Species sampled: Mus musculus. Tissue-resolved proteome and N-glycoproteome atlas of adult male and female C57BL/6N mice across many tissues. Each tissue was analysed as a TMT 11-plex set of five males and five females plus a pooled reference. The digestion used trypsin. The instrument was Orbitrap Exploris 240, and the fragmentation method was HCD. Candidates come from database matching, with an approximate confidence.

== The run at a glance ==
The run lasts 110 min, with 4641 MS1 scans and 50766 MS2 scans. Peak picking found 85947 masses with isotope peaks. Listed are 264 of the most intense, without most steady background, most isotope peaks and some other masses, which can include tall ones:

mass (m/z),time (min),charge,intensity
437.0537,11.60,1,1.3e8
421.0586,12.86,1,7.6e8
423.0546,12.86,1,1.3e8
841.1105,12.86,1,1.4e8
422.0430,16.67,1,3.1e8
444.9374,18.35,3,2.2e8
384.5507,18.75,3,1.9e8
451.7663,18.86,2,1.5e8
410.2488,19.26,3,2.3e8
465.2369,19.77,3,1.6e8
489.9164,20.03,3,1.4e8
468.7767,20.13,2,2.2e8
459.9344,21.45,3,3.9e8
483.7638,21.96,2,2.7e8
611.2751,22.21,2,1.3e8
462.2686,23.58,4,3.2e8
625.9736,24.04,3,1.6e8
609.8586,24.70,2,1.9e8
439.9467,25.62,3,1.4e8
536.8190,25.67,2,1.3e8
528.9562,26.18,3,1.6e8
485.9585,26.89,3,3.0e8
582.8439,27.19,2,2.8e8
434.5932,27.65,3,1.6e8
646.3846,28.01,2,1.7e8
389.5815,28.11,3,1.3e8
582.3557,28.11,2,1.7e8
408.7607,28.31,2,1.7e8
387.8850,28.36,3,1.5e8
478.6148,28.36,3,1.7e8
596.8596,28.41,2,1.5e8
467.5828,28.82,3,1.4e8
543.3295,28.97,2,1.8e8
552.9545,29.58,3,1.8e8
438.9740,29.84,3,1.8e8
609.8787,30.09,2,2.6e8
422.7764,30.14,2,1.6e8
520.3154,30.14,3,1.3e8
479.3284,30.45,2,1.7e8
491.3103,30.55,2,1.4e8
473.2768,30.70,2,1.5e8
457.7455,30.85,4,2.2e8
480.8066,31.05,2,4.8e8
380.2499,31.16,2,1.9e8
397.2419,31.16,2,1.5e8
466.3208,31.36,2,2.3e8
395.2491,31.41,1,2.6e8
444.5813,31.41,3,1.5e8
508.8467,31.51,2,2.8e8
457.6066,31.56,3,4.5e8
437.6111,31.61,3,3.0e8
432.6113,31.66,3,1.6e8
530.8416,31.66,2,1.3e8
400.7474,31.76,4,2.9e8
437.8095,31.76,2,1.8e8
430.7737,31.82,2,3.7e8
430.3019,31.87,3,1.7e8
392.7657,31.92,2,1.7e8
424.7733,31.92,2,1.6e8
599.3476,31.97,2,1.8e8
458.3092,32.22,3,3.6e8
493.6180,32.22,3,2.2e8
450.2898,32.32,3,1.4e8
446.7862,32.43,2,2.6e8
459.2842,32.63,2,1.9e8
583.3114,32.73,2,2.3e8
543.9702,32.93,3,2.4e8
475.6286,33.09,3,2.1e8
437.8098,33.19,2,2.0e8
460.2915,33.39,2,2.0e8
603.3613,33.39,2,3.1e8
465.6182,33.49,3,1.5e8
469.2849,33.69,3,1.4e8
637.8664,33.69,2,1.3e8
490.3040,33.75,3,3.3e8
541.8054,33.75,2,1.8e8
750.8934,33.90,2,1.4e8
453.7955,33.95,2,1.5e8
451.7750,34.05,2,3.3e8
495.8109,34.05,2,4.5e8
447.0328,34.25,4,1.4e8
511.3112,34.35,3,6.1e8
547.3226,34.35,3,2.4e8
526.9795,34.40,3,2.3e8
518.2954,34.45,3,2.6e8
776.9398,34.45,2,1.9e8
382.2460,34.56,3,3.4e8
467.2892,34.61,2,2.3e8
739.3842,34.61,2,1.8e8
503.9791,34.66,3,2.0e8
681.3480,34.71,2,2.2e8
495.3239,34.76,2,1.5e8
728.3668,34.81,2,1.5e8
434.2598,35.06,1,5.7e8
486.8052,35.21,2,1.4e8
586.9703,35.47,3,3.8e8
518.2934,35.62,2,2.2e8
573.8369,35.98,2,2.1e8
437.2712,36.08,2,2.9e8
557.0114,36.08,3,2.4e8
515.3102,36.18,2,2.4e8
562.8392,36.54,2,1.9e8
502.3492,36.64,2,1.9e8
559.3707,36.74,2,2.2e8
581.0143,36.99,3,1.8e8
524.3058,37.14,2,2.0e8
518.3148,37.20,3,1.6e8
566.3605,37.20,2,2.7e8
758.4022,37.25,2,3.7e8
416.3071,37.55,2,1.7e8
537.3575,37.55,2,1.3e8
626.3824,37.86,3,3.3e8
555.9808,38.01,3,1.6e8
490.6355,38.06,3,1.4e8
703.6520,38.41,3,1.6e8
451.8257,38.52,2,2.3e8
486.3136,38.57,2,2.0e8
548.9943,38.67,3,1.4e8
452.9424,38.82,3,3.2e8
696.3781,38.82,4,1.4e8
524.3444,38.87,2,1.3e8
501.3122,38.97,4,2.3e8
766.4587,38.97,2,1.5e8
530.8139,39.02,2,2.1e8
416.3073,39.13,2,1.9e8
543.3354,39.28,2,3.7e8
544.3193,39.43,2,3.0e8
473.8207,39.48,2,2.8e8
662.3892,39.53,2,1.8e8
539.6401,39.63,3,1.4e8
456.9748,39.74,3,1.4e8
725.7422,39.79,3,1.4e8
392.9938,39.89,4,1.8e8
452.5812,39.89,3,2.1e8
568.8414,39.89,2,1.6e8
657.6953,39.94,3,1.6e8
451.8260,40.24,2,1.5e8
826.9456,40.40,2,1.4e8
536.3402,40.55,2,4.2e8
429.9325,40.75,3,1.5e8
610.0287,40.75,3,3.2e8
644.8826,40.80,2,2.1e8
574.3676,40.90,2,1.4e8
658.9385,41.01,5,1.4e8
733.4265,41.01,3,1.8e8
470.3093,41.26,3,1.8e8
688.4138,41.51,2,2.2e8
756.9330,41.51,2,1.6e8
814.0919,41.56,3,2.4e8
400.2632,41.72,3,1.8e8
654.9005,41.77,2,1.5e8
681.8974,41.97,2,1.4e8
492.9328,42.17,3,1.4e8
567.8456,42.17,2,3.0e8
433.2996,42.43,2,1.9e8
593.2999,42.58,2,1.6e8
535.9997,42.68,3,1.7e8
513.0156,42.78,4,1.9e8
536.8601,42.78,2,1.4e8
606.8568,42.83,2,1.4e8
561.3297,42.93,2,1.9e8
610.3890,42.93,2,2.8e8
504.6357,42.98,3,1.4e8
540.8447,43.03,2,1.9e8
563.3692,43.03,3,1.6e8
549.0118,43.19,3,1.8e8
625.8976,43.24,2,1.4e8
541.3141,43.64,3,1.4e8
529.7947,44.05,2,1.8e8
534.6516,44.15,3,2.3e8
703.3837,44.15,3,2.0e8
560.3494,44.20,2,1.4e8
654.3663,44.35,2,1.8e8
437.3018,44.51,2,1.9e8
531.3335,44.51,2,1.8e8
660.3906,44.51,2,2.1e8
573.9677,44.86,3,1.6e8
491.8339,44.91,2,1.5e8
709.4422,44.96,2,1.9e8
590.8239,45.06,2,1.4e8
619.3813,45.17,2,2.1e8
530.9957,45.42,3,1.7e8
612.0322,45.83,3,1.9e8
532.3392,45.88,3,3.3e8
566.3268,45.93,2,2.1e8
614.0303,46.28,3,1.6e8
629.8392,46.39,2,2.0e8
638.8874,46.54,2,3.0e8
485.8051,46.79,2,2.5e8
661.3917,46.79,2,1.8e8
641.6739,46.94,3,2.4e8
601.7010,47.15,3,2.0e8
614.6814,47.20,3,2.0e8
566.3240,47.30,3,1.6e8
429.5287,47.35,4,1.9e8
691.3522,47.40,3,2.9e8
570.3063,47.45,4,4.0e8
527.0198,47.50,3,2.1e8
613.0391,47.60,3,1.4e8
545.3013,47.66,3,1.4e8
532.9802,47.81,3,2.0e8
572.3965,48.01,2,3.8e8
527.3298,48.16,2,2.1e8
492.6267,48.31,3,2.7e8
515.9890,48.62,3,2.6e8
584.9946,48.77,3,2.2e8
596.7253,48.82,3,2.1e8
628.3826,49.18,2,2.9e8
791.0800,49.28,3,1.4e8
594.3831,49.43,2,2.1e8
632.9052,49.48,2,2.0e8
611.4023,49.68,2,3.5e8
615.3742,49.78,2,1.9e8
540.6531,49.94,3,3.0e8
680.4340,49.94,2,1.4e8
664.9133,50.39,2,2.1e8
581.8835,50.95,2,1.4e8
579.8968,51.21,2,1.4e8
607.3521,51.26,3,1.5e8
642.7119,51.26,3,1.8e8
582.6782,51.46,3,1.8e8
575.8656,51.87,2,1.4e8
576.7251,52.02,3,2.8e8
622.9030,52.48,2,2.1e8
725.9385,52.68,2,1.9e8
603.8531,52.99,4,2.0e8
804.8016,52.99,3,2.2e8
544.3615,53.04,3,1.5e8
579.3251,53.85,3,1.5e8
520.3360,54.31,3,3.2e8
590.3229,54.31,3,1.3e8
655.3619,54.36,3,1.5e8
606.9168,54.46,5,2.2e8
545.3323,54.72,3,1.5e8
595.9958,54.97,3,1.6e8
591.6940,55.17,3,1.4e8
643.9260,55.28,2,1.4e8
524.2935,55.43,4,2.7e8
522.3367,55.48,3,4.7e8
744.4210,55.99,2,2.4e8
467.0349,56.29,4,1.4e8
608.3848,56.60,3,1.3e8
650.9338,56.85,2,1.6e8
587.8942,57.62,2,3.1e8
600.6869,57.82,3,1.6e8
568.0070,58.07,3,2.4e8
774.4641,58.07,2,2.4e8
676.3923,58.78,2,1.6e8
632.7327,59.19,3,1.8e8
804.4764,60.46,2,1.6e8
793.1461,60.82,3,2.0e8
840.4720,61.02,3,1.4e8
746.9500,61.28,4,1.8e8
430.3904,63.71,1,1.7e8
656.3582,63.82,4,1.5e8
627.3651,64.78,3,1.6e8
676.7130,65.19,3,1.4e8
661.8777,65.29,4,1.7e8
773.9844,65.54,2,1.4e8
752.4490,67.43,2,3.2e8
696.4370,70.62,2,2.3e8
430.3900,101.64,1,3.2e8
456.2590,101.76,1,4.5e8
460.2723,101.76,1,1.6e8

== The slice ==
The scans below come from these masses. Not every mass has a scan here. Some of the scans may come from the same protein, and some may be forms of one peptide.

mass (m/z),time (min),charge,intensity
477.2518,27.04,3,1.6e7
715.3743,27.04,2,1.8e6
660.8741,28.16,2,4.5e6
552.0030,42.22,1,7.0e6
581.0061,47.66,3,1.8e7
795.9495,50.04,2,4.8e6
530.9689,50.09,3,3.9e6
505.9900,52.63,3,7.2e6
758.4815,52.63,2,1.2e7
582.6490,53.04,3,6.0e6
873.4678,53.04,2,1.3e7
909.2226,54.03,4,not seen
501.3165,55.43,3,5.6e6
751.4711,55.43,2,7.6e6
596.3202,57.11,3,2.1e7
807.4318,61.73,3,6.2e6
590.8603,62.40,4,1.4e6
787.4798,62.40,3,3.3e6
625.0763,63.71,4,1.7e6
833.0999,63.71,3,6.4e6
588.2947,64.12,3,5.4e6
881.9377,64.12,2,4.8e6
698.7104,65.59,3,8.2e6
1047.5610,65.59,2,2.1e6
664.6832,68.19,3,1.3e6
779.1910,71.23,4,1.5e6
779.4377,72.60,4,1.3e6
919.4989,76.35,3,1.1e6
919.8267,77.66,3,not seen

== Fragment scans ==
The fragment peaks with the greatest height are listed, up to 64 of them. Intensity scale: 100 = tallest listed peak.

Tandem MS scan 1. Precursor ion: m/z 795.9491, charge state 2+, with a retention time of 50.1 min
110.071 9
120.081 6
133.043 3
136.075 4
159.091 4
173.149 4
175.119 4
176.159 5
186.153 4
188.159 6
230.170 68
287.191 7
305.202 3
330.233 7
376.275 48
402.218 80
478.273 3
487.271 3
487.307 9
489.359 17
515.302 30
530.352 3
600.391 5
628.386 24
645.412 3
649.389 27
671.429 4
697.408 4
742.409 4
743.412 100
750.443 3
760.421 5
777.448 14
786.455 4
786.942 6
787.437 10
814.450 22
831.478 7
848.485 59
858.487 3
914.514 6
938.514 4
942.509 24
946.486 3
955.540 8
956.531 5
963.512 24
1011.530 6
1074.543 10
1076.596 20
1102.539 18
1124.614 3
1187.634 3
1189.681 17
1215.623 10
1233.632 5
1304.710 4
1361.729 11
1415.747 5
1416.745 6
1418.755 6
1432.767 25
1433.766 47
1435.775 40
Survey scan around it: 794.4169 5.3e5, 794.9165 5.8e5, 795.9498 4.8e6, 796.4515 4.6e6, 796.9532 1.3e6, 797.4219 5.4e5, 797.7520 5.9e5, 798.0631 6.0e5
Proposed peptide: [+229.1629]-GDILDAQC[+57.0215]LK[+229.1629] [99%]
Labelled peaks: 133.043 imm C(cam), 230.170 tag ion, 287.191 b1, 376.275 y1, 402.218 b2, 487.307 a3, 489.359 y2, 515.302 b3, 600.391 a4, 628.386 b4, 649.389 y3, 743.412 b5, 760.421 y4-17, 777.448 y4, 786.455 a6, 786.942 p-18(2+), 787.437 p-17(2+), 814.450 b6, 848.485 y5, 914.514 a7, 942.509 b7, 946.486 y6-17, 963.512 y6, 1074.543 a8, 1076.596 y7, 1102.539 b8, 1187.634 a9, 1189.681 y8, 1215.623 b9, 1304.710 y9

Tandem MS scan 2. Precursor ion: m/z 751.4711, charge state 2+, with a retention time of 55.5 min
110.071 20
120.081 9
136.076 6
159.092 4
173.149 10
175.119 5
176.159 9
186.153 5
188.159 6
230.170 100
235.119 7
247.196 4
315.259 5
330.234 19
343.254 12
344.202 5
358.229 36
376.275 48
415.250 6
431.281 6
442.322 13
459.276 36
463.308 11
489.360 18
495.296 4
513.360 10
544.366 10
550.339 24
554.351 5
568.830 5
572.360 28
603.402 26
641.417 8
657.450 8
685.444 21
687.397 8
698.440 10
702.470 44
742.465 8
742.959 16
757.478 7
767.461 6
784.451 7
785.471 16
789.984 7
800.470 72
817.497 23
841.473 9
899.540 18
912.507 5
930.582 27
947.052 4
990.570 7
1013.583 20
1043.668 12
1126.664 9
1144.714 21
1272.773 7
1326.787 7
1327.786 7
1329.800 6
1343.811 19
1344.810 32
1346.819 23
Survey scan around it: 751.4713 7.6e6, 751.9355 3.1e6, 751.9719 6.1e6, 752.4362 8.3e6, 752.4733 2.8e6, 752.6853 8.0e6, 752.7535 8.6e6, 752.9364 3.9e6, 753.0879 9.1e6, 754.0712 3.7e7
Proposed peptide: [+229.1629]-QTILDVNLK[+229.1629] [99%]
Labelled peaks: 230.170 tag ion, 330.234 a1, 358.229 b1, 376.275 y1, 431.281 a2, 459.276 b2, 489.360 y2, 544.366 a3, 554.351 b3-18, 572.360 b3, 603.402 y3, 657.450 a4, 685.444 b4, 702.470 y4, 742.465 p-18(2+), 742.959 p-17(2+), 800.470 b5, 817.497 y5, 899.540 b6, 930.582 y6, 1013.583 b7, 1043.668 y7, 1126.664 b8, 1144.714 y8

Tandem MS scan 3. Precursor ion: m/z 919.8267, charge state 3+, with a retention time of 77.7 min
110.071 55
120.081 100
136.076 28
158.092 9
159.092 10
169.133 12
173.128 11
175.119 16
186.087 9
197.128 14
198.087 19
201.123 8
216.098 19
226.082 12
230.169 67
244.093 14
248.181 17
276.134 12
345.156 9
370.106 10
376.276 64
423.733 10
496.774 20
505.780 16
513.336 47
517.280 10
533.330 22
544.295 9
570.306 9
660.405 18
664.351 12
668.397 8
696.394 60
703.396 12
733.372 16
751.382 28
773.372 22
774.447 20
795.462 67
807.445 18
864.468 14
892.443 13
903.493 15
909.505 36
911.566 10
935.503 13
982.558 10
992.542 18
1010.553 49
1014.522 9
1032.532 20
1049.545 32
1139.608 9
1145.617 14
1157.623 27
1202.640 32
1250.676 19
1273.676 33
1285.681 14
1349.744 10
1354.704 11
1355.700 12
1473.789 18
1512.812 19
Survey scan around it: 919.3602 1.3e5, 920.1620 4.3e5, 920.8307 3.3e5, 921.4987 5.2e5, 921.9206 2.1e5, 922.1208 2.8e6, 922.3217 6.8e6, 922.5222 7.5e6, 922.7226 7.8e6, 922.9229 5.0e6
Proposed peptide: [+229.1629]-DATFSIANPVYVGNAAWAHILAAR [90%]
Labelled peaks: 110.071 imm H, 120.081 imm F, 136.076 imm Y, 158.092 y1-17, 159.092 imm W, 175.119 y1, 230.169 tag ion, 517.280 b3, 664.351 b4, 733.372 b5-18, 751.382 b5, 864.468 b6, 935.503 b7, 1049.545 b8, 1250.676 y12, 1349.744 y13, 1512.812 y14

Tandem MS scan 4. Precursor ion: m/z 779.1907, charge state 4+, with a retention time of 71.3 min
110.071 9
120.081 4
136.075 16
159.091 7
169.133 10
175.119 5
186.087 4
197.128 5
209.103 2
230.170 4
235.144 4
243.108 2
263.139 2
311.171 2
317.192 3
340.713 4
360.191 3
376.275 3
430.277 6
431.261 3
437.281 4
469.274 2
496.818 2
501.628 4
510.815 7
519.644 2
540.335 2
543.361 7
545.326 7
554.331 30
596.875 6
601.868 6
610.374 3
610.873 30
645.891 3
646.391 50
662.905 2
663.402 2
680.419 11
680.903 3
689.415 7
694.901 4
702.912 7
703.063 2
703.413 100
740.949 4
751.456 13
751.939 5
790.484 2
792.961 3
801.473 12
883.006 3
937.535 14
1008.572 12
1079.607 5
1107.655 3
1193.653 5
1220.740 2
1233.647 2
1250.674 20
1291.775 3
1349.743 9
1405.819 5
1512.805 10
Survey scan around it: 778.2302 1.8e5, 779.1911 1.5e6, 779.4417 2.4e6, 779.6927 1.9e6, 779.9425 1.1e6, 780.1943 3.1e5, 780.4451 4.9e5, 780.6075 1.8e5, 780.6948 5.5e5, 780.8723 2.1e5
Proposed peptide: [+229.1629]-K[+229.1629]NATFSIANPVYVGNAAWAHILAAR [99%]
Labelled peaks: 110.071 imm H, 120.081 imm F, 136.075 imm Y, 159.091 imm W, 169.133 PV-28 internal, 175.119 y1, 186.087 NA internal, 197.128 PV internal, 209.103 AH internal, 230.170 tag ion, 235.144 VY-28 internal, 243.108 GNA internal, 263.139 VY internal, 311.171 NPV internal, 317.192 y3, 340.713 y6(2+), 360.191 PVY internal, 430.277 y4, 437.281 b4(2+), 469.274 y8(2+), 510.815 b5(2+), 543.361 y5, 545.326 b6-18(2+), 554.331 b6(2+), 601.868 b7-18(2+), 610.873 b7(2+), 646.391 b8(2+), 680.419 y6, 694.901 b9-17(2+), 703.413 b9(2+), 751.456 y7, 751.939 b10(2+), 792.961 b11-17(2+), 801.473 b11(2+), 883.006 b12(2+), 937.535 y8, 1008.572 y9, 1079.607 y10, 1107.655 b6, 1193.653 y11, 1220.740 b7, 1233.647 y12-17, 1250.674 y12, 1291.775 b8, 1349.743 y13, 1405.819 b9, 1512.805 y14

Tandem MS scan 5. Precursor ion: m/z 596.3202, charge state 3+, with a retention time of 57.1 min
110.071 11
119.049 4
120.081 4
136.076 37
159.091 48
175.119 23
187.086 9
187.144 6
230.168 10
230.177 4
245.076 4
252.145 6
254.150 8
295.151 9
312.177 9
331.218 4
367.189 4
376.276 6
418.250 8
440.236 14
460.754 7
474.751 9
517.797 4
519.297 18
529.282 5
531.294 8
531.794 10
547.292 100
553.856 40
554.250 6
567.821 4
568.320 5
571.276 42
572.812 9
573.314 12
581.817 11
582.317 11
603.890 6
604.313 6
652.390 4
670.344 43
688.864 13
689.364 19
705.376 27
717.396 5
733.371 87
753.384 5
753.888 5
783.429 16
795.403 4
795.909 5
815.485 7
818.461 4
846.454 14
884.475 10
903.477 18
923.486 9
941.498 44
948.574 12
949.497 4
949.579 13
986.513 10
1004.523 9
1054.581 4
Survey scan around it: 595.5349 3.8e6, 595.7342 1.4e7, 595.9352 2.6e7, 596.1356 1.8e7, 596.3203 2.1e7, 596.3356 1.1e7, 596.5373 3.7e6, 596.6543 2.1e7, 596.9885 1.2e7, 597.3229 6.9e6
Proposed peptide: [+229.1629]-TSEWIGTLVMQHR [99%]
Labelled peaks: 110.071 imm H, 159.091 imm W, 175.119 y1, 230.168 tag ion, 295.151 y2-17, 312.177 y2, 331.218 b1, 418.250 b2, 440.236 y3, 519.297 a3, 529.282 b3-18, 547.292 b3, 554.250 y4-17, 571.276 y4, 670.344 y5, 705.376 a4, 733.371 b4, 783.429 y6, 818.461 a5, 846.454 b5, 884.475 y7, 903.477 b6, 923.486 y8-18, 941.498 y8, 986.513 b7-18, 1004.523 b7, 1054.581 y9

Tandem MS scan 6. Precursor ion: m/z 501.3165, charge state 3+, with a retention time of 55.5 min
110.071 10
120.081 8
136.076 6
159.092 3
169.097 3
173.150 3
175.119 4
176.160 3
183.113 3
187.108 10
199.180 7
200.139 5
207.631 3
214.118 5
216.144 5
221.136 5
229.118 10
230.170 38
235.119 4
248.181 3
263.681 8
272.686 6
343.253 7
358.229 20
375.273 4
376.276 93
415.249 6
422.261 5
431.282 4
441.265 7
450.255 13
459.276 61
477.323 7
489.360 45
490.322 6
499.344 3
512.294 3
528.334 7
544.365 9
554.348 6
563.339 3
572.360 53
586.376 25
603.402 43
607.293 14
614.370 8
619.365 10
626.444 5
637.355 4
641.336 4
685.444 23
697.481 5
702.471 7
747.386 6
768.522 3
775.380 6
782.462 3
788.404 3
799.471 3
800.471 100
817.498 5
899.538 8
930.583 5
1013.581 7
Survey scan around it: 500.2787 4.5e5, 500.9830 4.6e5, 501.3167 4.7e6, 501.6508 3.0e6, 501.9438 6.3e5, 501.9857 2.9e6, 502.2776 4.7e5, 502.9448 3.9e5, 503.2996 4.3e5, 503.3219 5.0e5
The same neutral mass as scan 2, in a different charge state and at about the same time. Shared peaks include that scan's b6, b7, y1, y2, y3, y4, y5 and y6.
Proposed peptide: [+229.1629]-QTILDVNLK[+229.1629] [99%]
Labelled peaks: 214.118 VN internal, 229.118 LD internal, 230.170 tag ion, 358.229 b1, 376.276 y1, 431.282 a2, 441.265 b2-18, 459.276 b2, 489.360 y2, 544.365 a3, 554.348 b3-18, 572.360 b3, 586.376 y3-17, 603.402 y3, 685.444 b4, 702.471 y4, 782.462 b5-18, 800.471 b5, 817.498 y5, 899.538 b6, 930.583 y6, 1013.581 b7

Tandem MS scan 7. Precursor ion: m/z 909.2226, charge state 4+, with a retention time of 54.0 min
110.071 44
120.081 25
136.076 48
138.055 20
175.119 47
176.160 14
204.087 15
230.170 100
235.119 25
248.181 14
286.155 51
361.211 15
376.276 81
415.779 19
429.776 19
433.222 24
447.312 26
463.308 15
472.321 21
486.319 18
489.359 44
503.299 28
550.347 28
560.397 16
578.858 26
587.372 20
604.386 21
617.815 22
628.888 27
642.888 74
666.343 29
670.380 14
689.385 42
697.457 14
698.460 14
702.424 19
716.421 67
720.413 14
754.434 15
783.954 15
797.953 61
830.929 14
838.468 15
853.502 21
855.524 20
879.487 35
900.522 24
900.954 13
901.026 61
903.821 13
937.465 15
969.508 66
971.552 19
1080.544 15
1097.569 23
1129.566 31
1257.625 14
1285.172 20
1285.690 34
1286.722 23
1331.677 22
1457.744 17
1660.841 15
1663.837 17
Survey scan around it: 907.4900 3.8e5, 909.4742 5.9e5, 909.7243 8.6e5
Proposed peptide: [+229.1629]-K[+229.1629]SPSIQGQFYYITDDTPHQSYDDLK[+229.1629] [99%]
Labelled peaks: 110.071 imm H, 120.081 imm F, 136.076 imm Y, 230.170 tag ion, 235.119 PH internal, 376.276 y1, 429.776 b4(2+), 486.319 b5(2+), 489.359 y2, 550.347 b6(2+), 578.858 b7(2+), 604.386 y3, 617.815 y8(2+), 642.888 b8(2+), 666.343 y9(2+), 716.421 b9(2+), 797.953 b10(2+), 879.487 b11(2+), 969.508 y6, 1080.544 y7-17, 1097.569 y7, 1331.677 y9

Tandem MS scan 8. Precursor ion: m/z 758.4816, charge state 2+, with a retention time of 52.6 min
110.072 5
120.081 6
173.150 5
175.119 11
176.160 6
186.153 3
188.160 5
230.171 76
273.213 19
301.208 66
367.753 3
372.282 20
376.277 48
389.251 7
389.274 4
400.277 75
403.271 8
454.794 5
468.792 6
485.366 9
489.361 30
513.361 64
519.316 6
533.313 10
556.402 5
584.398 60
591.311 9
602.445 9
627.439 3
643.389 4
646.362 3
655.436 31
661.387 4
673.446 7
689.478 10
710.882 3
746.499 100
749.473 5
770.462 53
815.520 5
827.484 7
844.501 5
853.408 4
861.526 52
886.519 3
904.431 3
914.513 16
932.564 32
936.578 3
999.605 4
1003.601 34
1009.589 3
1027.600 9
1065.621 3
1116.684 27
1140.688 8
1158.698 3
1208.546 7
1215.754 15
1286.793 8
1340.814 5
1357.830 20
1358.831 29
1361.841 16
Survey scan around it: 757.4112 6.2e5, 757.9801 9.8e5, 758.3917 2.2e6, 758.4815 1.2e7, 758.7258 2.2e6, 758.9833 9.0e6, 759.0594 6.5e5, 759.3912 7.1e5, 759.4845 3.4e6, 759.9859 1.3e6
Proposed peptide: [+229.1629]-AVLAAN[+0.9840]GSILK[+229.1629] [99%]
Labelled peaks: 230.171 tag ion, 273.213 a1, 301.208 b1, 372.282 a2, 376.277 y1, 400.277 b2, 485.366 a3, 489.361 y2, 513.361 b3, 556.402 a4, 584.398 b4, 602.445 y3, 627.439 a5, 655.436 b5, 689.478 y4, 746.499 y5, 749.473 p-18(2+), 770.462 b6, 827.484 b7, 844.501 y6-17, 861.526 y6, 886.519 a8, 914.513 b8, 932.564 y7, 999.605 a9, 1003.601 y8, 1009.589 b9-18, 1027.600 b9, 1116.684 y9, 1140.688 b10, 1215.754 y10

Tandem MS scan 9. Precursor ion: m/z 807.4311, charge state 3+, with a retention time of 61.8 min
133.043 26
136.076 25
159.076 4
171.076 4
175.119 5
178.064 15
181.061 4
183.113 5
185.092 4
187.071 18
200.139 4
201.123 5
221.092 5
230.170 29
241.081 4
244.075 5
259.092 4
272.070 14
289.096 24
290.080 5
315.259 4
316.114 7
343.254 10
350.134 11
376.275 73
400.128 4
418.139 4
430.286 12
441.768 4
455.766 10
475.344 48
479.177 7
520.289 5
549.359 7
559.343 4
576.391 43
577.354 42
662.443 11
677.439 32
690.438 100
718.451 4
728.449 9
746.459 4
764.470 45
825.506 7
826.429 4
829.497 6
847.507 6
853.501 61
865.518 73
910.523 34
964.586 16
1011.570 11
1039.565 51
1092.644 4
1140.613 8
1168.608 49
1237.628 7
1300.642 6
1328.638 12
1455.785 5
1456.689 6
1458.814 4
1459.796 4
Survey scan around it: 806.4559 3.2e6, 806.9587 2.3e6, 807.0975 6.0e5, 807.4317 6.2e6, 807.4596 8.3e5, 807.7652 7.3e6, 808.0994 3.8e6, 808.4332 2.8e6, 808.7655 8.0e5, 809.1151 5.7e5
Proposed peptide: [+229.1629]-LSFIYGEEC[+57.0215]QVTSTTVK[+229.1629] [99%]
Labelled peaks: 133.043 imm C(cam), 136.076 imm Y, 159.076 GE-28 internal, 183.113 VT-18 internal, 187.071 GE internal, 201.123 VT internal, 221.092 YG internal, 230.170 tag ion, 241.081 EE-18 internal, 259.092 EE internal, 272.070 EC[+57.0215]-18 internal, 289.096 C[+57.0215]Q internal, 290.080 EC[+57.0215] internal, 315.259 a1, 316.114 GEE internal, 343.254 b1, 350.134 YGE internal, 376.275 y1, 400.128 EC[+57.0215]Q-18 internal, 418.139 EC[+57.0215]Q internal, 430.286 b2, 475.344 y2, 479.177 YGEE internal, 549.359 a3, 559.343 b3-18, 576.391 y3, 577.354 b3, 662.443 a4, 677.439 y4, 690.438 b4, 746.459 y5-18, 764.470 y5, 825.506 a5, 847.507 y6-18, 853.501 b5, 865.518 y6, 910.523 b6, 964.586 y7, 1011.570 a7, 1039.565 b7, 1092.644 y8, 1140.613 a8, 1168.608 b8, 1300.642 a9, 1328.638 b9, 1456.689 b10

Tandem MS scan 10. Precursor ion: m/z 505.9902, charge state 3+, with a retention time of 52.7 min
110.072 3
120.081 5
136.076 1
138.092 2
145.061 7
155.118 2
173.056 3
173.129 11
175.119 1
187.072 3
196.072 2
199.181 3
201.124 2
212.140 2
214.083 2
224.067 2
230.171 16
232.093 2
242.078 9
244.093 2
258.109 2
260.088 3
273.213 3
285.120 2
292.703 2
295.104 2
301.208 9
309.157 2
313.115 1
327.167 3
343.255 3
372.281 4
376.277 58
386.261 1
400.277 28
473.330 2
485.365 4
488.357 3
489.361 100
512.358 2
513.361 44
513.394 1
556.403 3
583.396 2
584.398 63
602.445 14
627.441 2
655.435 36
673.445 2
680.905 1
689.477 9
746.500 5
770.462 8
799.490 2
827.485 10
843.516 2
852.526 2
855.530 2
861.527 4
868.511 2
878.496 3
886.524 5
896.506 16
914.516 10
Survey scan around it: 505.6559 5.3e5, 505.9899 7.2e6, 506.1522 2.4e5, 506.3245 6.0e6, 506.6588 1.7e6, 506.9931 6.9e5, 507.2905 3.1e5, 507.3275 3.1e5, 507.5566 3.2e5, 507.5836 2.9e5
Same neutral mass as scan 8, in a different charge state and at about the same time. Recurring here: scan 8's b7, b8, y1, y2, y3, y4, y5 and y6.
Proposed peptide: [+229.1629]-AVLAAN[+0.9840]GSILK[+229.1629] [99%]
Labelled peaks: 145.061 GS internal, 173.056 N[+0.9840]G internal, 173.129 SI-28 internal, 187.072 AN[+0.9840] internal, 201.124 SI internal, 230.171 tag ion, 242.078 N[+0.9840]GS-18 internal, 244.093 AN[+0.9840]G internal, 258.109 AAN[+0.9840] internal, 260.088 N[+0.9840]GS internal, 273.213 a1, 301.208 b1, 372.281 a2, 376.277 y1, 400.277 b2, 485.365 a3, 489.361 y2, 513.361 b3, 556.403 a4, 584.398 b4, 602.445 y3, 627.441 a5, 655.435 b5, 689.477 y4, 746.500 y5, 770.462 b6, 799.490 a7, 827.485 b7, 843.516 y6-18, 861.527 y6, 886.524 a8, 896.506 b8-18, 914.516 b8

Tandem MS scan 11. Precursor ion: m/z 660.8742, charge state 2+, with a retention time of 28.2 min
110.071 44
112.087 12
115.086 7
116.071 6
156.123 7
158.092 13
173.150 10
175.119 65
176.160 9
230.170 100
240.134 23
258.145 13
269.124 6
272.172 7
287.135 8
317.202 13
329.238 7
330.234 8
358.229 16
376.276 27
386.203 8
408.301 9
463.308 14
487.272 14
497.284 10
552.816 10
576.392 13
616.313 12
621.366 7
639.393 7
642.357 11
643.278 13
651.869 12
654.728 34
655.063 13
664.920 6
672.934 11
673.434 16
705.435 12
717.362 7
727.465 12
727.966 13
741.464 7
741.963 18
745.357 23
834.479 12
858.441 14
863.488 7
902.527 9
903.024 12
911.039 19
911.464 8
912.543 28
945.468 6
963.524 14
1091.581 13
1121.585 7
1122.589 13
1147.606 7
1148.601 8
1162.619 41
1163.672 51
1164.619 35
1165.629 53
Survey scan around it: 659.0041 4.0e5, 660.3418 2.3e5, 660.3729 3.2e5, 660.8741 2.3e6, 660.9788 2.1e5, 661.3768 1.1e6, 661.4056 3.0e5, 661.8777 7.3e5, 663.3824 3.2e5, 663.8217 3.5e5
Proposed peptide: [+229.1629]-QEEELSK[+229.1629] [99%]
Labelled peaks: 230.170 tag ion, 330.234 a1, 358.229 b1, 376.276 y1, 463.308 y2, 487.272 b2, 576.392 y3, 616.313 b3, 651.869 p-18(2+), 705.435 y4, 717.362 a4, 745.357 b4, 834.479 y5, 858.441 b5, 945.468 b6, 963.524 y6

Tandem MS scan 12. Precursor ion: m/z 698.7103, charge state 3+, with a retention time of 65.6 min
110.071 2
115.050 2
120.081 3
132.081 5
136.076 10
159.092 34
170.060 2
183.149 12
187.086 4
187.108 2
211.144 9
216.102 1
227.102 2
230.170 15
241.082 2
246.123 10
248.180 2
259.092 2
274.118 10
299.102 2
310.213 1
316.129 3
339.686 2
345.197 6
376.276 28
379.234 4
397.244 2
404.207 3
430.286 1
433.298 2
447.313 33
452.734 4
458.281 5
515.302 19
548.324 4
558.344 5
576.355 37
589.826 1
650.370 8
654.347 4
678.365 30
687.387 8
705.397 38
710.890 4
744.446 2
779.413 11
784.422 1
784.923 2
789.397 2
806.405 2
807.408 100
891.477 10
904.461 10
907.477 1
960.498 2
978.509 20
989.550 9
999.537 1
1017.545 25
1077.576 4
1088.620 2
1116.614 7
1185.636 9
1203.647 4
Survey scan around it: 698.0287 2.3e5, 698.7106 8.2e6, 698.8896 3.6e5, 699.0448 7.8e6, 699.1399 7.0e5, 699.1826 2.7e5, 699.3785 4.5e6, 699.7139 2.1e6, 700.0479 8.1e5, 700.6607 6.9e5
Proposed peptide: [+229.1629]-DLGYEPLVSWEEAK[+229.1629] [99%]
Labelled peaks: 136.076 imm Y, 159.092 imm W, 183.149 PL-28 internal, 187.108 VS internal, 211.144 PL internal, 227.102 EP internal, 230.170 tag ion, 241.082 EE-18 internal, 246.123 SW-28 internal, 259.092 EE internal, 274.118 SW internal, 310.213 PLV internal, 316.129 WE internal, 345.197 b1, 376.276 y1, 397.244 PLVS internal, 430.286 a2, 447.313 y2, 458.281 b2, 515.302 b3, 558.344 y3-18, 576.355 y3, 650.370 a4, 678.365 b4, 687.387 y4-18, 705.397 y4, 779.413 a5, 789.397 b5-18, 807.408 b5, 891.477 y5, 904.461 b6, 960.498 y6-18, 978.509 y6, 989.550 a7, 999.537 b7-18, 1017.545 b7, 1077.576 y7, 1088.620 a8, 1116.614 b8, 1185.636 b9-18, 1203.647 b9

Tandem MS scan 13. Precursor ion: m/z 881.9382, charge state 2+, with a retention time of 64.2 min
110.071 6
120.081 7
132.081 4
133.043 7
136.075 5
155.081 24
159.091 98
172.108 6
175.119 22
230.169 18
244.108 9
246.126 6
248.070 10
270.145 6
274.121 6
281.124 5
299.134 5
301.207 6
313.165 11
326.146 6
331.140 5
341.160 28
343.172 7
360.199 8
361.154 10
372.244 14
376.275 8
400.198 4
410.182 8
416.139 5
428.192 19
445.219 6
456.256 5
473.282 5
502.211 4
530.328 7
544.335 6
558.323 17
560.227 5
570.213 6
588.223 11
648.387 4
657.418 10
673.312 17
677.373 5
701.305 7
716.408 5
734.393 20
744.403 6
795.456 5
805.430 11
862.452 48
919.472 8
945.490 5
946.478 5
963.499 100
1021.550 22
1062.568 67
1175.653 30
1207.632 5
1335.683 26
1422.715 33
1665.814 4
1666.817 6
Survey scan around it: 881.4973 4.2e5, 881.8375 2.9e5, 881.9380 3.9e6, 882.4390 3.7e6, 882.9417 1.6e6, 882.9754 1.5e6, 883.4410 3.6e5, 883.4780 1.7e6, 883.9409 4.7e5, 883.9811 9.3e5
Proposed peptide: PGWSC[+57.0215]LVTGAGGFLGQR [99%]
Labelled peaks: 120.081 imm F, 133.043 imm C(cam), 155.081 b2, 159.091 imm W, 175.119 y1, 244.108 GW internal, 246.126 C[+57.0215]L-28 internal, 248.070 SC[+57.0215] internal, 274.121 C[+57.0215]L internal, 313.165 a3, 331.140 GWS internal, 341.160 b3, 343.172 y3-17, 360.199 y3, 361.154 SC[+57.0215]L internal, 400.198 a4, 410.182 b4-18, 428.192 b4, 456.256 y4-17, 473.282 y4, 560.227 a5, 570.213 b5-18, 588.223 b5, 673.312 a6, 677.373 y6, 701.305 b6, 734.393 y7, 805.430 y8, 862.452 y9, 945.490 y10-18, 946.478 y10-17, 963.499 y10, 1062.568 y11, 1175.653 y12, 1335.683 y13, 1422.715 y14, 1665.814 y16, 1666.817 y16 iso1

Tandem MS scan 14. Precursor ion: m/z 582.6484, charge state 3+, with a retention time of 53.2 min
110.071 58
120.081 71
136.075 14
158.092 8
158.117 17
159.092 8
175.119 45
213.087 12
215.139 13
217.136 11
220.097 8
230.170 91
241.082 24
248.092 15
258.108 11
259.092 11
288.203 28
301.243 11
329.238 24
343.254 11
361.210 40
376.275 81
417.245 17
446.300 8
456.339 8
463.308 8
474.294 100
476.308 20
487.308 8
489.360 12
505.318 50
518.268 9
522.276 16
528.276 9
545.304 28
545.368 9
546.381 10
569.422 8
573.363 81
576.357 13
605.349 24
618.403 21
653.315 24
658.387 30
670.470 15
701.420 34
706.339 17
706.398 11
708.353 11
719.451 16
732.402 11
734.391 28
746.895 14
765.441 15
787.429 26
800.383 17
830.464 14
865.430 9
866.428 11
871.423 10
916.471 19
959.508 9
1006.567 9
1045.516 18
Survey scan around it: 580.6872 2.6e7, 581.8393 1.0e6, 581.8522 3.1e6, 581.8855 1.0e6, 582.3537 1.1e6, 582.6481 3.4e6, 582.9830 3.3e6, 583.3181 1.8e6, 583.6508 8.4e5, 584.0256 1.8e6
Proposed peptide: [+229.1629]-MLVQEEELQEIR [99%]
Labelled peaks: 158.092 y1-17, 175.119 y1, 230.170 tag ion, 288.203 y2, 361.210 b1, 417.245 y3, 446.300 a2, 474.294 b2, 528.276 y4-17, 545.304 y4, 545.368 a3, 573.363 b3, 658.387 y5, 701.420 b4, 787.429 y6, 830.464 b5, 916.471 y7, 959.508 b6, 1045.516 y8

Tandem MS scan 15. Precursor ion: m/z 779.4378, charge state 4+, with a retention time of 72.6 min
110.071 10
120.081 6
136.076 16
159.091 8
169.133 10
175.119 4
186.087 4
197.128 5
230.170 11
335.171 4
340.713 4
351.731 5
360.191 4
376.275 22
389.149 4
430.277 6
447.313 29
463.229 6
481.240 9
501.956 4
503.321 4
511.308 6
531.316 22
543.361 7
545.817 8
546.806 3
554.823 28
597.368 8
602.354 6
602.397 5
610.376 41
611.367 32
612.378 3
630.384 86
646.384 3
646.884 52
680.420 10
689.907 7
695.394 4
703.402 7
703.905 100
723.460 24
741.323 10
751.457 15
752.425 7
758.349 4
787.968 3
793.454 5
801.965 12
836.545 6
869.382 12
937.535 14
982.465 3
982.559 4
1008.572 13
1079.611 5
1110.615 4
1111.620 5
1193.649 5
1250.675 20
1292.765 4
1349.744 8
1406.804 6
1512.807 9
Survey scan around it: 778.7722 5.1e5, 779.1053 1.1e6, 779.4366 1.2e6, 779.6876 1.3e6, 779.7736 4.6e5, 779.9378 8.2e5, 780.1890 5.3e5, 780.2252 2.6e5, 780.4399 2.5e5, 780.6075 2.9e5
Compared with scan 3, this peptide measures about 357.26 Da heavier. The peaks in common include scan 3's y1, y12, y13 and y14. Moved by the same mass: that scan's b7 to 1292.765 (b8 here), b8 to 1406.804 (b9 here).
Proposed peptide: [+229.1629]-K[+229.1629]DATFSIANPVYVGNAAWAHILAAR [99%]
Labelled peaks: 110.071 imm H, 120.081 imm F, 136.076 imm Y, 159.091 imm W, 169.133 PV-28 internal, 175.119 y1, 186.087 AN internal, 197.128 PV internal, 230.170 tag ion, 340.713 y6(2+), 351.731 b2(2+), 360.191 PVY internal, 430.277 y4, 511.308 b5(2+), 543.361 y5, 545.817 b6-18(2+), 554.823 b6(2+), 611.367 b7(2+), 646.884 b8(2+), 680.420 y6, 695.394 b9-17(2+), 703.905 b9(2+), 751.457 y7, 752.425 b10(2+), 793.454 b11-17(2+), 801.965 b11(2+), 937.535 y8, 1008.572 y9, 1079.611 y10, 1193.649 y11, 1250.675 y12, 1292.765 b8, 1349.744 y13, 1406.804 b9, 1512.807 y14

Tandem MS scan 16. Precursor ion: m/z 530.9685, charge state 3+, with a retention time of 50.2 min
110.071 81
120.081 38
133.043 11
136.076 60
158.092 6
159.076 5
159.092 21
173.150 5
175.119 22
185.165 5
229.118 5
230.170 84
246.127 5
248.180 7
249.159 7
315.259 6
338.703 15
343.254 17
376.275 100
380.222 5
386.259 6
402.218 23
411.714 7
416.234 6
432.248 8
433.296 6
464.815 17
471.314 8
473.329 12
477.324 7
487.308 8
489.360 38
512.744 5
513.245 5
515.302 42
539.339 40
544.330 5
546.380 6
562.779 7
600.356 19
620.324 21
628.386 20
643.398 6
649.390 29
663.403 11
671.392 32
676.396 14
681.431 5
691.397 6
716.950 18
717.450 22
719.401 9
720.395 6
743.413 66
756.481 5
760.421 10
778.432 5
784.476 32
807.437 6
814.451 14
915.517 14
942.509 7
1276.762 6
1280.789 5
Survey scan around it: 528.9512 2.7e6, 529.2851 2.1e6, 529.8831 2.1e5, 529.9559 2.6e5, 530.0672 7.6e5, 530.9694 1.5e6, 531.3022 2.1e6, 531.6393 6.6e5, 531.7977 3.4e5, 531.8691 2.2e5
Same neutral mass as scan 1, in a different charge state and at about the same time. Shared peaks include that scan's b3, b4, b5, b6, b7, y1, y2 and y3.
Proposed peptide: [+229.1629]-GDILDAQC[+57.0215]LK[+229.1629] [99%]
Labelled peaks: 133.043 imm C(cam), 230.170 tag ion, 376.275 y1, 402.218 b2, 416.234 y5-17(2+), 487.308 a3, 489.360 y2, 515.302 b3, 628.386 b4, 649.390 y3, 743.413 b5, 760.421 y4-17, 814.451 b6, 942.509 b7

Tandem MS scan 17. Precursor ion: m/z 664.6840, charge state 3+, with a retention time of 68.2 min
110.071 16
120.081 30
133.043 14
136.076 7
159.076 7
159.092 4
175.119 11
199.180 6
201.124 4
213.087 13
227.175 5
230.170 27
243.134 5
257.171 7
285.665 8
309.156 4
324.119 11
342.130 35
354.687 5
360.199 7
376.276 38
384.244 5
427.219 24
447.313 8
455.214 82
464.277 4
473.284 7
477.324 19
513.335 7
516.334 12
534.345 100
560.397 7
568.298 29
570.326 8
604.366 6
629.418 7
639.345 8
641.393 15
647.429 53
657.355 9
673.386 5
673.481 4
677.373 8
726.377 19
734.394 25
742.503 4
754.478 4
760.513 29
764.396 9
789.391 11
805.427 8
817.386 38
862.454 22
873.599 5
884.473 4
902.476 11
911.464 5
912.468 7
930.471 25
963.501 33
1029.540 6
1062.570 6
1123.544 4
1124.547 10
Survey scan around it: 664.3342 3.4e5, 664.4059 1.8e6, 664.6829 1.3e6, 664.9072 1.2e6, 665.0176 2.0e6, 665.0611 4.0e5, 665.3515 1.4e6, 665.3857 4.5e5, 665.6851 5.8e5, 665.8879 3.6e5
Against scan 13, the neutral mass is about 229.17 Da heavier. Shared peaks include scan 13's y3, y4, y6, y7, y8, y9, y10 and y11. Shifted by that mass: scan 13's b2 to 384.244, b3 to 570.326, b4 to 657.355, b5 to 817.386, b6 to 930.471.
Proposed peptide: [+229.1629]-PGWSC[+57.0215]LVTGAGGFLGQR [99%]
Labelled peaks: 120.081 imm F, 133.043 imm C(cam), 159.092 imm W, 175.119 y1, 230.170 tag ion, 360.199 y3, 384.244 b2, 473.284 y4, 570.326 b3, 639.345 b4-18, 657.355 b4, 677.373 y6, 734.394 y7, 789.391 a5, 805.427 y8, 817.386 b5, 862.454 y9, 902.476 a6, 912.468 b6-18, 930.471 b6, 963.501 y10, 1029.540 b7, 1062.570 y11

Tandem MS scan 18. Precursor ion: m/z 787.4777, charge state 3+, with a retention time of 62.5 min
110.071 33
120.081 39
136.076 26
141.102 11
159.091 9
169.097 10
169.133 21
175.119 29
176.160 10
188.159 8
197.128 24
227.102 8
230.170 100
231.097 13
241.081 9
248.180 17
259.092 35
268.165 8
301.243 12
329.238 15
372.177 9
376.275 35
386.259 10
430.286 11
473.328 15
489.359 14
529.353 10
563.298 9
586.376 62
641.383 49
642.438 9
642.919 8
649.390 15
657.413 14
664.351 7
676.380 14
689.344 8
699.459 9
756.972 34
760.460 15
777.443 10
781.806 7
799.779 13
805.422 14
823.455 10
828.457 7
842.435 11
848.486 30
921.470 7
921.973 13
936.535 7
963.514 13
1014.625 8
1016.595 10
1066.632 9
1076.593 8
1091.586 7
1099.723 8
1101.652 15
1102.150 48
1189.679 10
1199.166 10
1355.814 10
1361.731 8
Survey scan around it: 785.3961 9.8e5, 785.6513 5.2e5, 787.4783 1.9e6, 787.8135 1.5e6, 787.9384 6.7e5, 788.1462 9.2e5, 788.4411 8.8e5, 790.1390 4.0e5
Compared with scan 16, the neutral mass is about 769.53 Da heavier. Recurring here: scan 16's y1, y2 and y3.
Proposed peptide: [+229.1629]-VTVLK[+229.1629]GDILDAQC[+57.0215]LK[+229.1629] [99%]
Labelled peaks: 230.170 tag ion, 301.243 a1, 329.238 b1, 376.275 y1, 430.286 b2, 489.359 y2, 529.353 b3, 586.376 b7(2+), 642.438 b4, 642.919 b8(2+), 649.390 y3, 699.459 b9(2+), 756.972 b10(2+), 777.443 y4, 781.806 p-17(3+), 848.486 y5, 936.535 b13(2+), 963.514 y6, 1016.595 y14(2+), 1076.593 y7, 1189.679 y8, 1361.731 y10

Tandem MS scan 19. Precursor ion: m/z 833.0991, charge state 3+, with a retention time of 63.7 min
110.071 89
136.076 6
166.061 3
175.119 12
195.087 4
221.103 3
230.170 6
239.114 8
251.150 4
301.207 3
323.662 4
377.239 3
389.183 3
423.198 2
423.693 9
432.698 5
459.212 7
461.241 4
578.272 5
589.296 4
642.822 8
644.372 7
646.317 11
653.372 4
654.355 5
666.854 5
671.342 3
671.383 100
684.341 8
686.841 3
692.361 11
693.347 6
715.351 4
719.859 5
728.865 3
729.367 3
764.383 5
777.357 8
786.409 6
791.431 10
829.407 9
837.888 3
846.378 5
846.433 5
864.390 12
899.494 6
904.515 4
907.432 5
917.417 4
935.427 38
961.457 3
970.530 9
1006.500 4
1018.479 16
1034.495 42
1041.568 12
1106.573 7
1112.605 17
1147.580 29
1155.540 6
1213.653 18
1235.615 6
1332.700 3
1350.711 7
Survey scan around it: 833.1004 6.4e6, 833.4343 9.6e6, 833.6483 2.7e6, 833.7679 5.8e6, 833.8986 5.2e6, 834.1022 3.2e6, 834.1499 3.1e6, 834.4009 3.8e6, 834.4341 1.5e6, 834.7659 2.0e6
Proposed peptide: [+229.1629]-AC[+57.0215]QGMSAVIHTAAAIDPLGAASR [99%]
Labelled peaks: 110.071 imm H, 175.119 y1, 221.103 HT-18 internal, 230.170 tag ion, 239.114 HT internal, 251.150 IH internal, 301.207 b1, 389.183 MSAV internal, 461.241 b2, 589.296 b3, 642.822 b10(2+), 646.317 b4, 653.372 y7-18, 654.355 y7-17, 666.854 y14-18(2+), 671.383 y7, 684.341 b11-18(2+), 693.347 b11(2+), 719.859 b12-18(2+), 728.865 b12(2+), 729.367 b12(2+) iso1, 764.383 b13(2+), 777.357 b5, 786.409 y8, 846.378 b6-18, 864.390 b6, 899.494 y9, 907.432 a7, 917.417 b7-18, 935.427 b7, 970.530 y10, 1006.500 a8, 1034.495 b8, 1041.568 y11, 1112.605 y12, 1147.580 b9, 1213.653 y13, 1332.700 y14-18, 1350.711 y14
Likely co-fragmented peptide: [+229.1629]-FWEVISDEHGIDPTGTYHGDSDLQLDR [z=4] - 644.372 y5, 692.361 b3, 791.431 b4, 846.433 y7, 904.515 b5, 961.457 y8, 1018.479 y9, 1106.573 b7, 1155.540 y10, 1235.615 b8

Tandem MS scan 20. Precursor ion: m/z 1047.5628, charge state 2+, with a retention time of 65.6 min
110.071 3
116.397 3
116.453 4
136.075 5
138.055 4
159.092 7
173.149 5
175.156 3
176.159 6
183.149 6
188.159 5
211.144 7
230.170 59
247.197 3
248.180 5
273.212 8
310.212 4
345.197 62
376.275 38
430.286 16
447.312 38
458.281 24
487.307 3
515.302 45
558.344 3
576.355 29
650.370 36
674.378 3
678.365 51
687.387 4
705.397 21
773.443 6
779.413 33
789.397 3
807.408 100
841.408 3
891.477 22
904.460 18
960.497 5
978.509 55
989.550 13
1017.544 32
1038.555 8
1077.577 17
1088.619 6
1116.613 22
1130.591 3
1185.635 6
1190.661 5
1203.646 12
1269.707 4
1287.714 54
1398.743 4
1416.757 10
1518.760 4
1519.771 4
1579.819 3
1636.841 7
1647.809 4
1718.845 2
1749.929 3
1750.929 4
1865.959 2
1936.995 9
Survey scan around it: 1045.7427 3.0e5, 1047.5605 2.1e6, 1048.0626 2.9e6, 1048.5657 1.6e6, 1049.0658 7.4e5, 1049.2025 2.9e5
The same neutral mass as scan 12, at another charge and at about the same time. Shared peaks include scan 12's b9, y1, y2, y3, y4, y5, y6 and y7.
Proposed peptide: [+229.1629]-DLGYEPLVSWEEAK[+229.1629] [99%]
Labelled peaks: 136.075 imm Y, 159.092 imm W, 183.149 PL-28 internal, 211.144 PL internal, 230.170 tag ion, 310.212 PLV internal, 345.197 b1, 376.275 y1, 430.286 a2, 447.312 y2, 458.281 b2, 487.307 a3, 515.302 b3, 558.344 y3-18, 576.355 y3, 650.370 a4, 678.365 b4, 687.387 y4-18, 705.397 y4, 779.413 a5, 789.397 b5-18, 807.408 b5, 891.477 y5, 904.460 b6, 960.497 y6-18, 978.509 y6, 989.550 a7, 1017.544 b7, 1038.555 p-18(2+), 1077.577 y7, 1088.619 a8, 1116.613 b8, 1185.635 b9-18, 1190.661 y8, 1203.646 b9, 1269.707 y9-18, 1287.714 y9, 1398.743 y10-18, 1416.757 y10, 1518.760 b11, 1519.771 b11 iso1, 1579.819 y11, 1636.841 y12, 1647.809 b12, 1718.845 b13, 1749.929 y13, 1750.929 y13 iso1

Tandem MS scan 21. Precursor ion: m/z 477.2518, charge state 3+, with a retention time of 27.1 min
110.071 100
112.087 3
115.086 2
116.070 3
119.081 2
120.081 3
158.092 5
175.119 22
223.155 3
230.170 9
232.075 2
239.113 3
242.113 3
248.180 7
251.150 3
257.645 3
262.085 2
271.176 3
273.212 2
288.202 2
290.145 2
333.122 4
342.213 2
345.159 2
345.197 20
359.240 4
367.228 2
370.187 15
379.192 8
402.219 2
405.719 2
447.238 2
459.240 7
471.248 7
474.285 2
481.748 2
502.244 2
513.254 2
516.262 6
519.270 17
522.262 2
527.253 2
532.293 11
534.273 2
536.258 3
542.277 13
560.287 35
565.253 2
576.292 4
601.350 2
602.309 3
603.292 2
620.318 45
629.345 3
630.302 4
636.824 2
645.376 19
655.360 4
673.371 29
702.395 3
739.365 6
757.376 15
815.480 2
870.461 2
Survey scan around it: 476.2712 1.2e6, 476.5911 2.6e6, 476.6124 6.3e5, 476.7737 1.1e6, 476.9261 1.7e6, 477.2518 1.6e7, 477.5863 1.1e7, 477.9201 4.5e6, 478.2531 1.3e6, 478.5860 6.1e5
Proposed peptide: [+229.1629]-N[+0.9840]GGTLHTC[+57.0215]ALR [99%]
Labelled peaks: 110.071 imm H, 112.087 imm R-17, 158.092 y1-17, 175.119 y1, 223.155 LH-28 internal, 230.170 tag ion, 232.075 C[+57.0215]A internal, 239.113 HT internal, 251.150 LH internal, 262.085 TC[+57.0215] internal, 271.176 y2-17, 288.202 y2, 333.122 TC[+57.0215]A internal, 342.213 y3-17, 345.159 C[+57.0215]AL internal, 345.197 b1, 359.240 y3, 370.187 y6-18(2+), 379.192 y6(2+), 402.219 b2, 405.719 b6(2+), 447.238 b7-18(2+), 459.240 b3, 471.248 p-18(3+), 502.244 y4-17, 519.270 y4, 527.253 b8-18(2+), 532.293 a4, 534.273 y10-18(2+), 536.258 b8(2+), 542.277 b4-18, 560.287 b4, 602.309 y5-18, 603.292 y5-17, 620.318 y5, 645.376 a5, 655.360 b5-18, 673.371 b5, 739.365 y6-18, 757.376 y6, 870.461 y7

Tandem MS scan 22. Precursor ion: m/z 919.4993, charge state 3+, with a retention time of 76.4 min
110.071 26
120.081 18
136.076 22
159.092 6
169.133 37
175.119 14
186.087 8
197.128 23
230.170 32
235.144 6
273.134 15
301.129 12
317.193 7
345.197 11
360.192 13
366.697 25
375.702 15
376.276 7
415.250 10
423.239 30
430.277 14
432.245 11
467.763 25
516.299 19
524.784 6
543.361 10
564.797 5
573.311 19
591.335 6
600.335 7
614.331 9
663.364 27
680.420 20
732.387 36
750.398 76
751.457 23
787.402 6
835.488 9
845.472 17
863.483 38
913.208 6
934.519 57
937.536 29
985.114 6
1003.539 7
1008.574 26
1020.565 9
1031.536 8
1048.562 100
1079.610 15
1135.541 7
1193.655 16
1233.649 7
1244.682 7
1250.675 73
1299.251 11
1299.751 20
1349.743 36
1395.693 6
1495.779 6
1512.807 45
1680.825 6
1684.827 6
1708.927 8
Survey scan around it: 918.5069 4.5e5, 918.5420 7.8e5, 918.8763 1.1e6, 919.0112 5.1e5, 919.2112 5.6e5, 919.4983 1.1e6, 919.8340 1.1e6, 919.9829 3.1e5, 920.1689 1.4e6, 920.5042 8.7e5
Relative to scan 4, the neutral mass is about 357.26 Da lighter. The peaks in common include that scan's y7, y8, y9, y10, y11, y12, y13 and y14. Shifted by that mass: that scan's b6 to 750.398 (b5 here), b7 to 863.483 (b6 here), b8 to 934.519 (b7 here), b9 to 1048.562 (b8 here).
Proposed peptide: [+229.1629]-NATFSIANPVYVGNAAWAHILAAR [99%]
Labelled peaks: 110.071 imm H, 120.081 imm F, 136.076 imm Y, 159.092 imm W, 169.133 PV-28 internal, 175.119 y1, 186.087 AN internal, 197.128 PV internal, 230.170 tag ion, 317.193 y3, 360.192 PVY internal, 415.250 b2, 430.277 y4, 516.299 b3, 543.361 y5, 663.364 b4, 680.420 y6, 732.387 b5-18, 750.398 b5, 751.457 y7, 835.488 a6, 845.472 b6-18, 863.483 b6, 934.519 b7, 937.536 y8, 1008.574 y9, 1020.565 a8, 1031.536 b8-17, 1048.562 b8, 1079.610 y10, 1193.655 y11, 1233.649 y12-17, 1244.682 b10, 1250.675 y12, 1349.743 y13, 1495.779 y14-17, 1512.807 y14, 1708.927 y16

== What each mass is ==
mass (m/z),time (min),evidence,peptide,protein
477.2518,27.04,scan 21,[+229.1629]-N[+0.9840]GGTLHTC[+57.0215]ALR,Hsd3b4 (or a close relative)
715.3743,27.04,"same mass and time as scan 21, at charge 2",[+229.1629]-N[+0.9840]GGTLHTC[+57.0215]ALR,Hsd3b4 (or a close relative)
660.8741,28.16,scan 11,[+229.1629]-QEEELSK[+229.1629],Hsd3b4
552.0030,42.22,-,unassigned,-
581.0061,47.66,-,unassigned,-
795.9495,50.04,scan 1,[+229.1629]-GDILDAQC[+57.0215]LK[+229.1629],Hsd3b4 (or a close relative)
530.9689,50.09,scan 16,[+229.1629]-GDILDAQC[+57.0215]LK[+229.1629],Hsd3b4 (or a close relative)
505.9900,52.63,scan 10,[+229.1629]-AVLAAN[+0.9840]GSILK[+229.1629],Hsd3b4
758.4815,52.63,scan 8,[+229.1629]-AVLAAN[+0.9840]GSILK[+229.1629],Hsd3b4
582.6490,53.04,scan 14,[+229.1629]-MLVQEEELQEIR,Hsd3b4 (or a close relative)
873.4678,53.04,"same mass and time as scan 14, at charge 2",[+229.1629]-MLVQEEELQEIR,Hsd3b4 (or a close relative)
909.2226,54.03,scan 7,[+229.1629]-K[+229.1629]SPSIQGQFYYITDDTPHQSYDDLK[+229.1629],Hsd3b4
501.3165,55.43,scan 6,[+229.1629]-QTILDVNLK[+229.1629],Hsd3b4 (or a close relative)
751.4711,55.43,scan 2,[+229.1629]-QTILDVNLK[+229.1629],Hsd3b4 (or a close relative)
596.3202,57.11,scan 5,[+229.1629]-TSEWIGTLVMQHR,Hsd3b4
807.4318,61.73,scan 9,[+229.1629]-LSFIYGEEC[+57.0215]QVTSTTVK[+229.1629],Hsd3b4
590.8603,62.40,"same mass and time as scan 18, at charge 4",[+229.1629]-VTVLK[+229.1629]GDILDAQC[+57.0215]LK[+229.1629],Hsd3b4
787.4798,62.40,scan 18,[+229.1629]-VTVLK[+229.1629]GDILDAQC[+57.0215]LK[+229.1629],Hsd3b4
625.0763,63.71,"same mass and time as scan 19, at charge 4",[+229.1629]-AC[+57.0215]QGMSAVIHTAAAIDPLGAASR,Hsd3b4 (or a close relative)
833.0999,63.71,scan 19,[+229.1629]-AC[+57.0215]QGMSAVIHTAAAIDPLGAASR,Hsd3b4 (or a close relative)
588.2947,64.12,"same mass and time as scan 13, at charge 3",PGWSC[+57.0215]LVTGAGGFLGQR,Hsd3b4 (or a close relative)
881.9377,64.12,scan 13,PGWSC[+57.0215]LVTGAGGFLGQR,Hsd3b4 (or a close relative)
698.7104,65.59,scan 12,[+229.1629]-DLGYEPLVSWEEAK[+229.1629],Hsd3b4 (or a close relative)
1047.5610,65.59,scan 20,[+229.1629]-DLGYEPLVSWEEAK[+229.1629],Hsd3b4 (or a close relative)
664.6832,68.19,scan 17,[+229.1629]-PGWSC[+57.0215]LVTGAGGFLGQR,Hsd3b4 (or a close relative)
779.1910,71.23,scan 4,[+229.1629]-K[+229.1629]NATFSIANPVYVGNAAWAHILAAR,Hsd3b4 (or a close relative)
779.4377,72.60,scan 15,[+229.1629]-K[+229.1629]DATFSIANPVYVGNAAWAHILAAR,Hsd3b4 (or a close relative)
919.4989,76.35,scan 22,[+229.1629]-NATFSIANPVYVGNAAWAHILAAR,Hsd3b4 (or a close relative)
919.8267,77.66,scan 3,[+229.1629]-DATFSIANPVYVGNAAWAHILAAR,Hsd3b4 (or a close relative)

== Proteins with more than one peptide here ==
- Scans 1, 2, 3, 4, 5, 6, 7, 8, 9, 10, 11, 12, 13, 14, 15, 16, 17, 18, 19, 20, 21 and 22: 17 peptides of NADPH-dependent 3-keto-steroid reductase Hsd3b4 (Hsd3b4, Q61767). These scans cover residues 2-18, 22-33, 43-49, 56-70, 72-103, 165-203, 214-238, 245-269, 337-350 and 353-365 of its 373 residues. 11 of the peptides could also come from a close relative.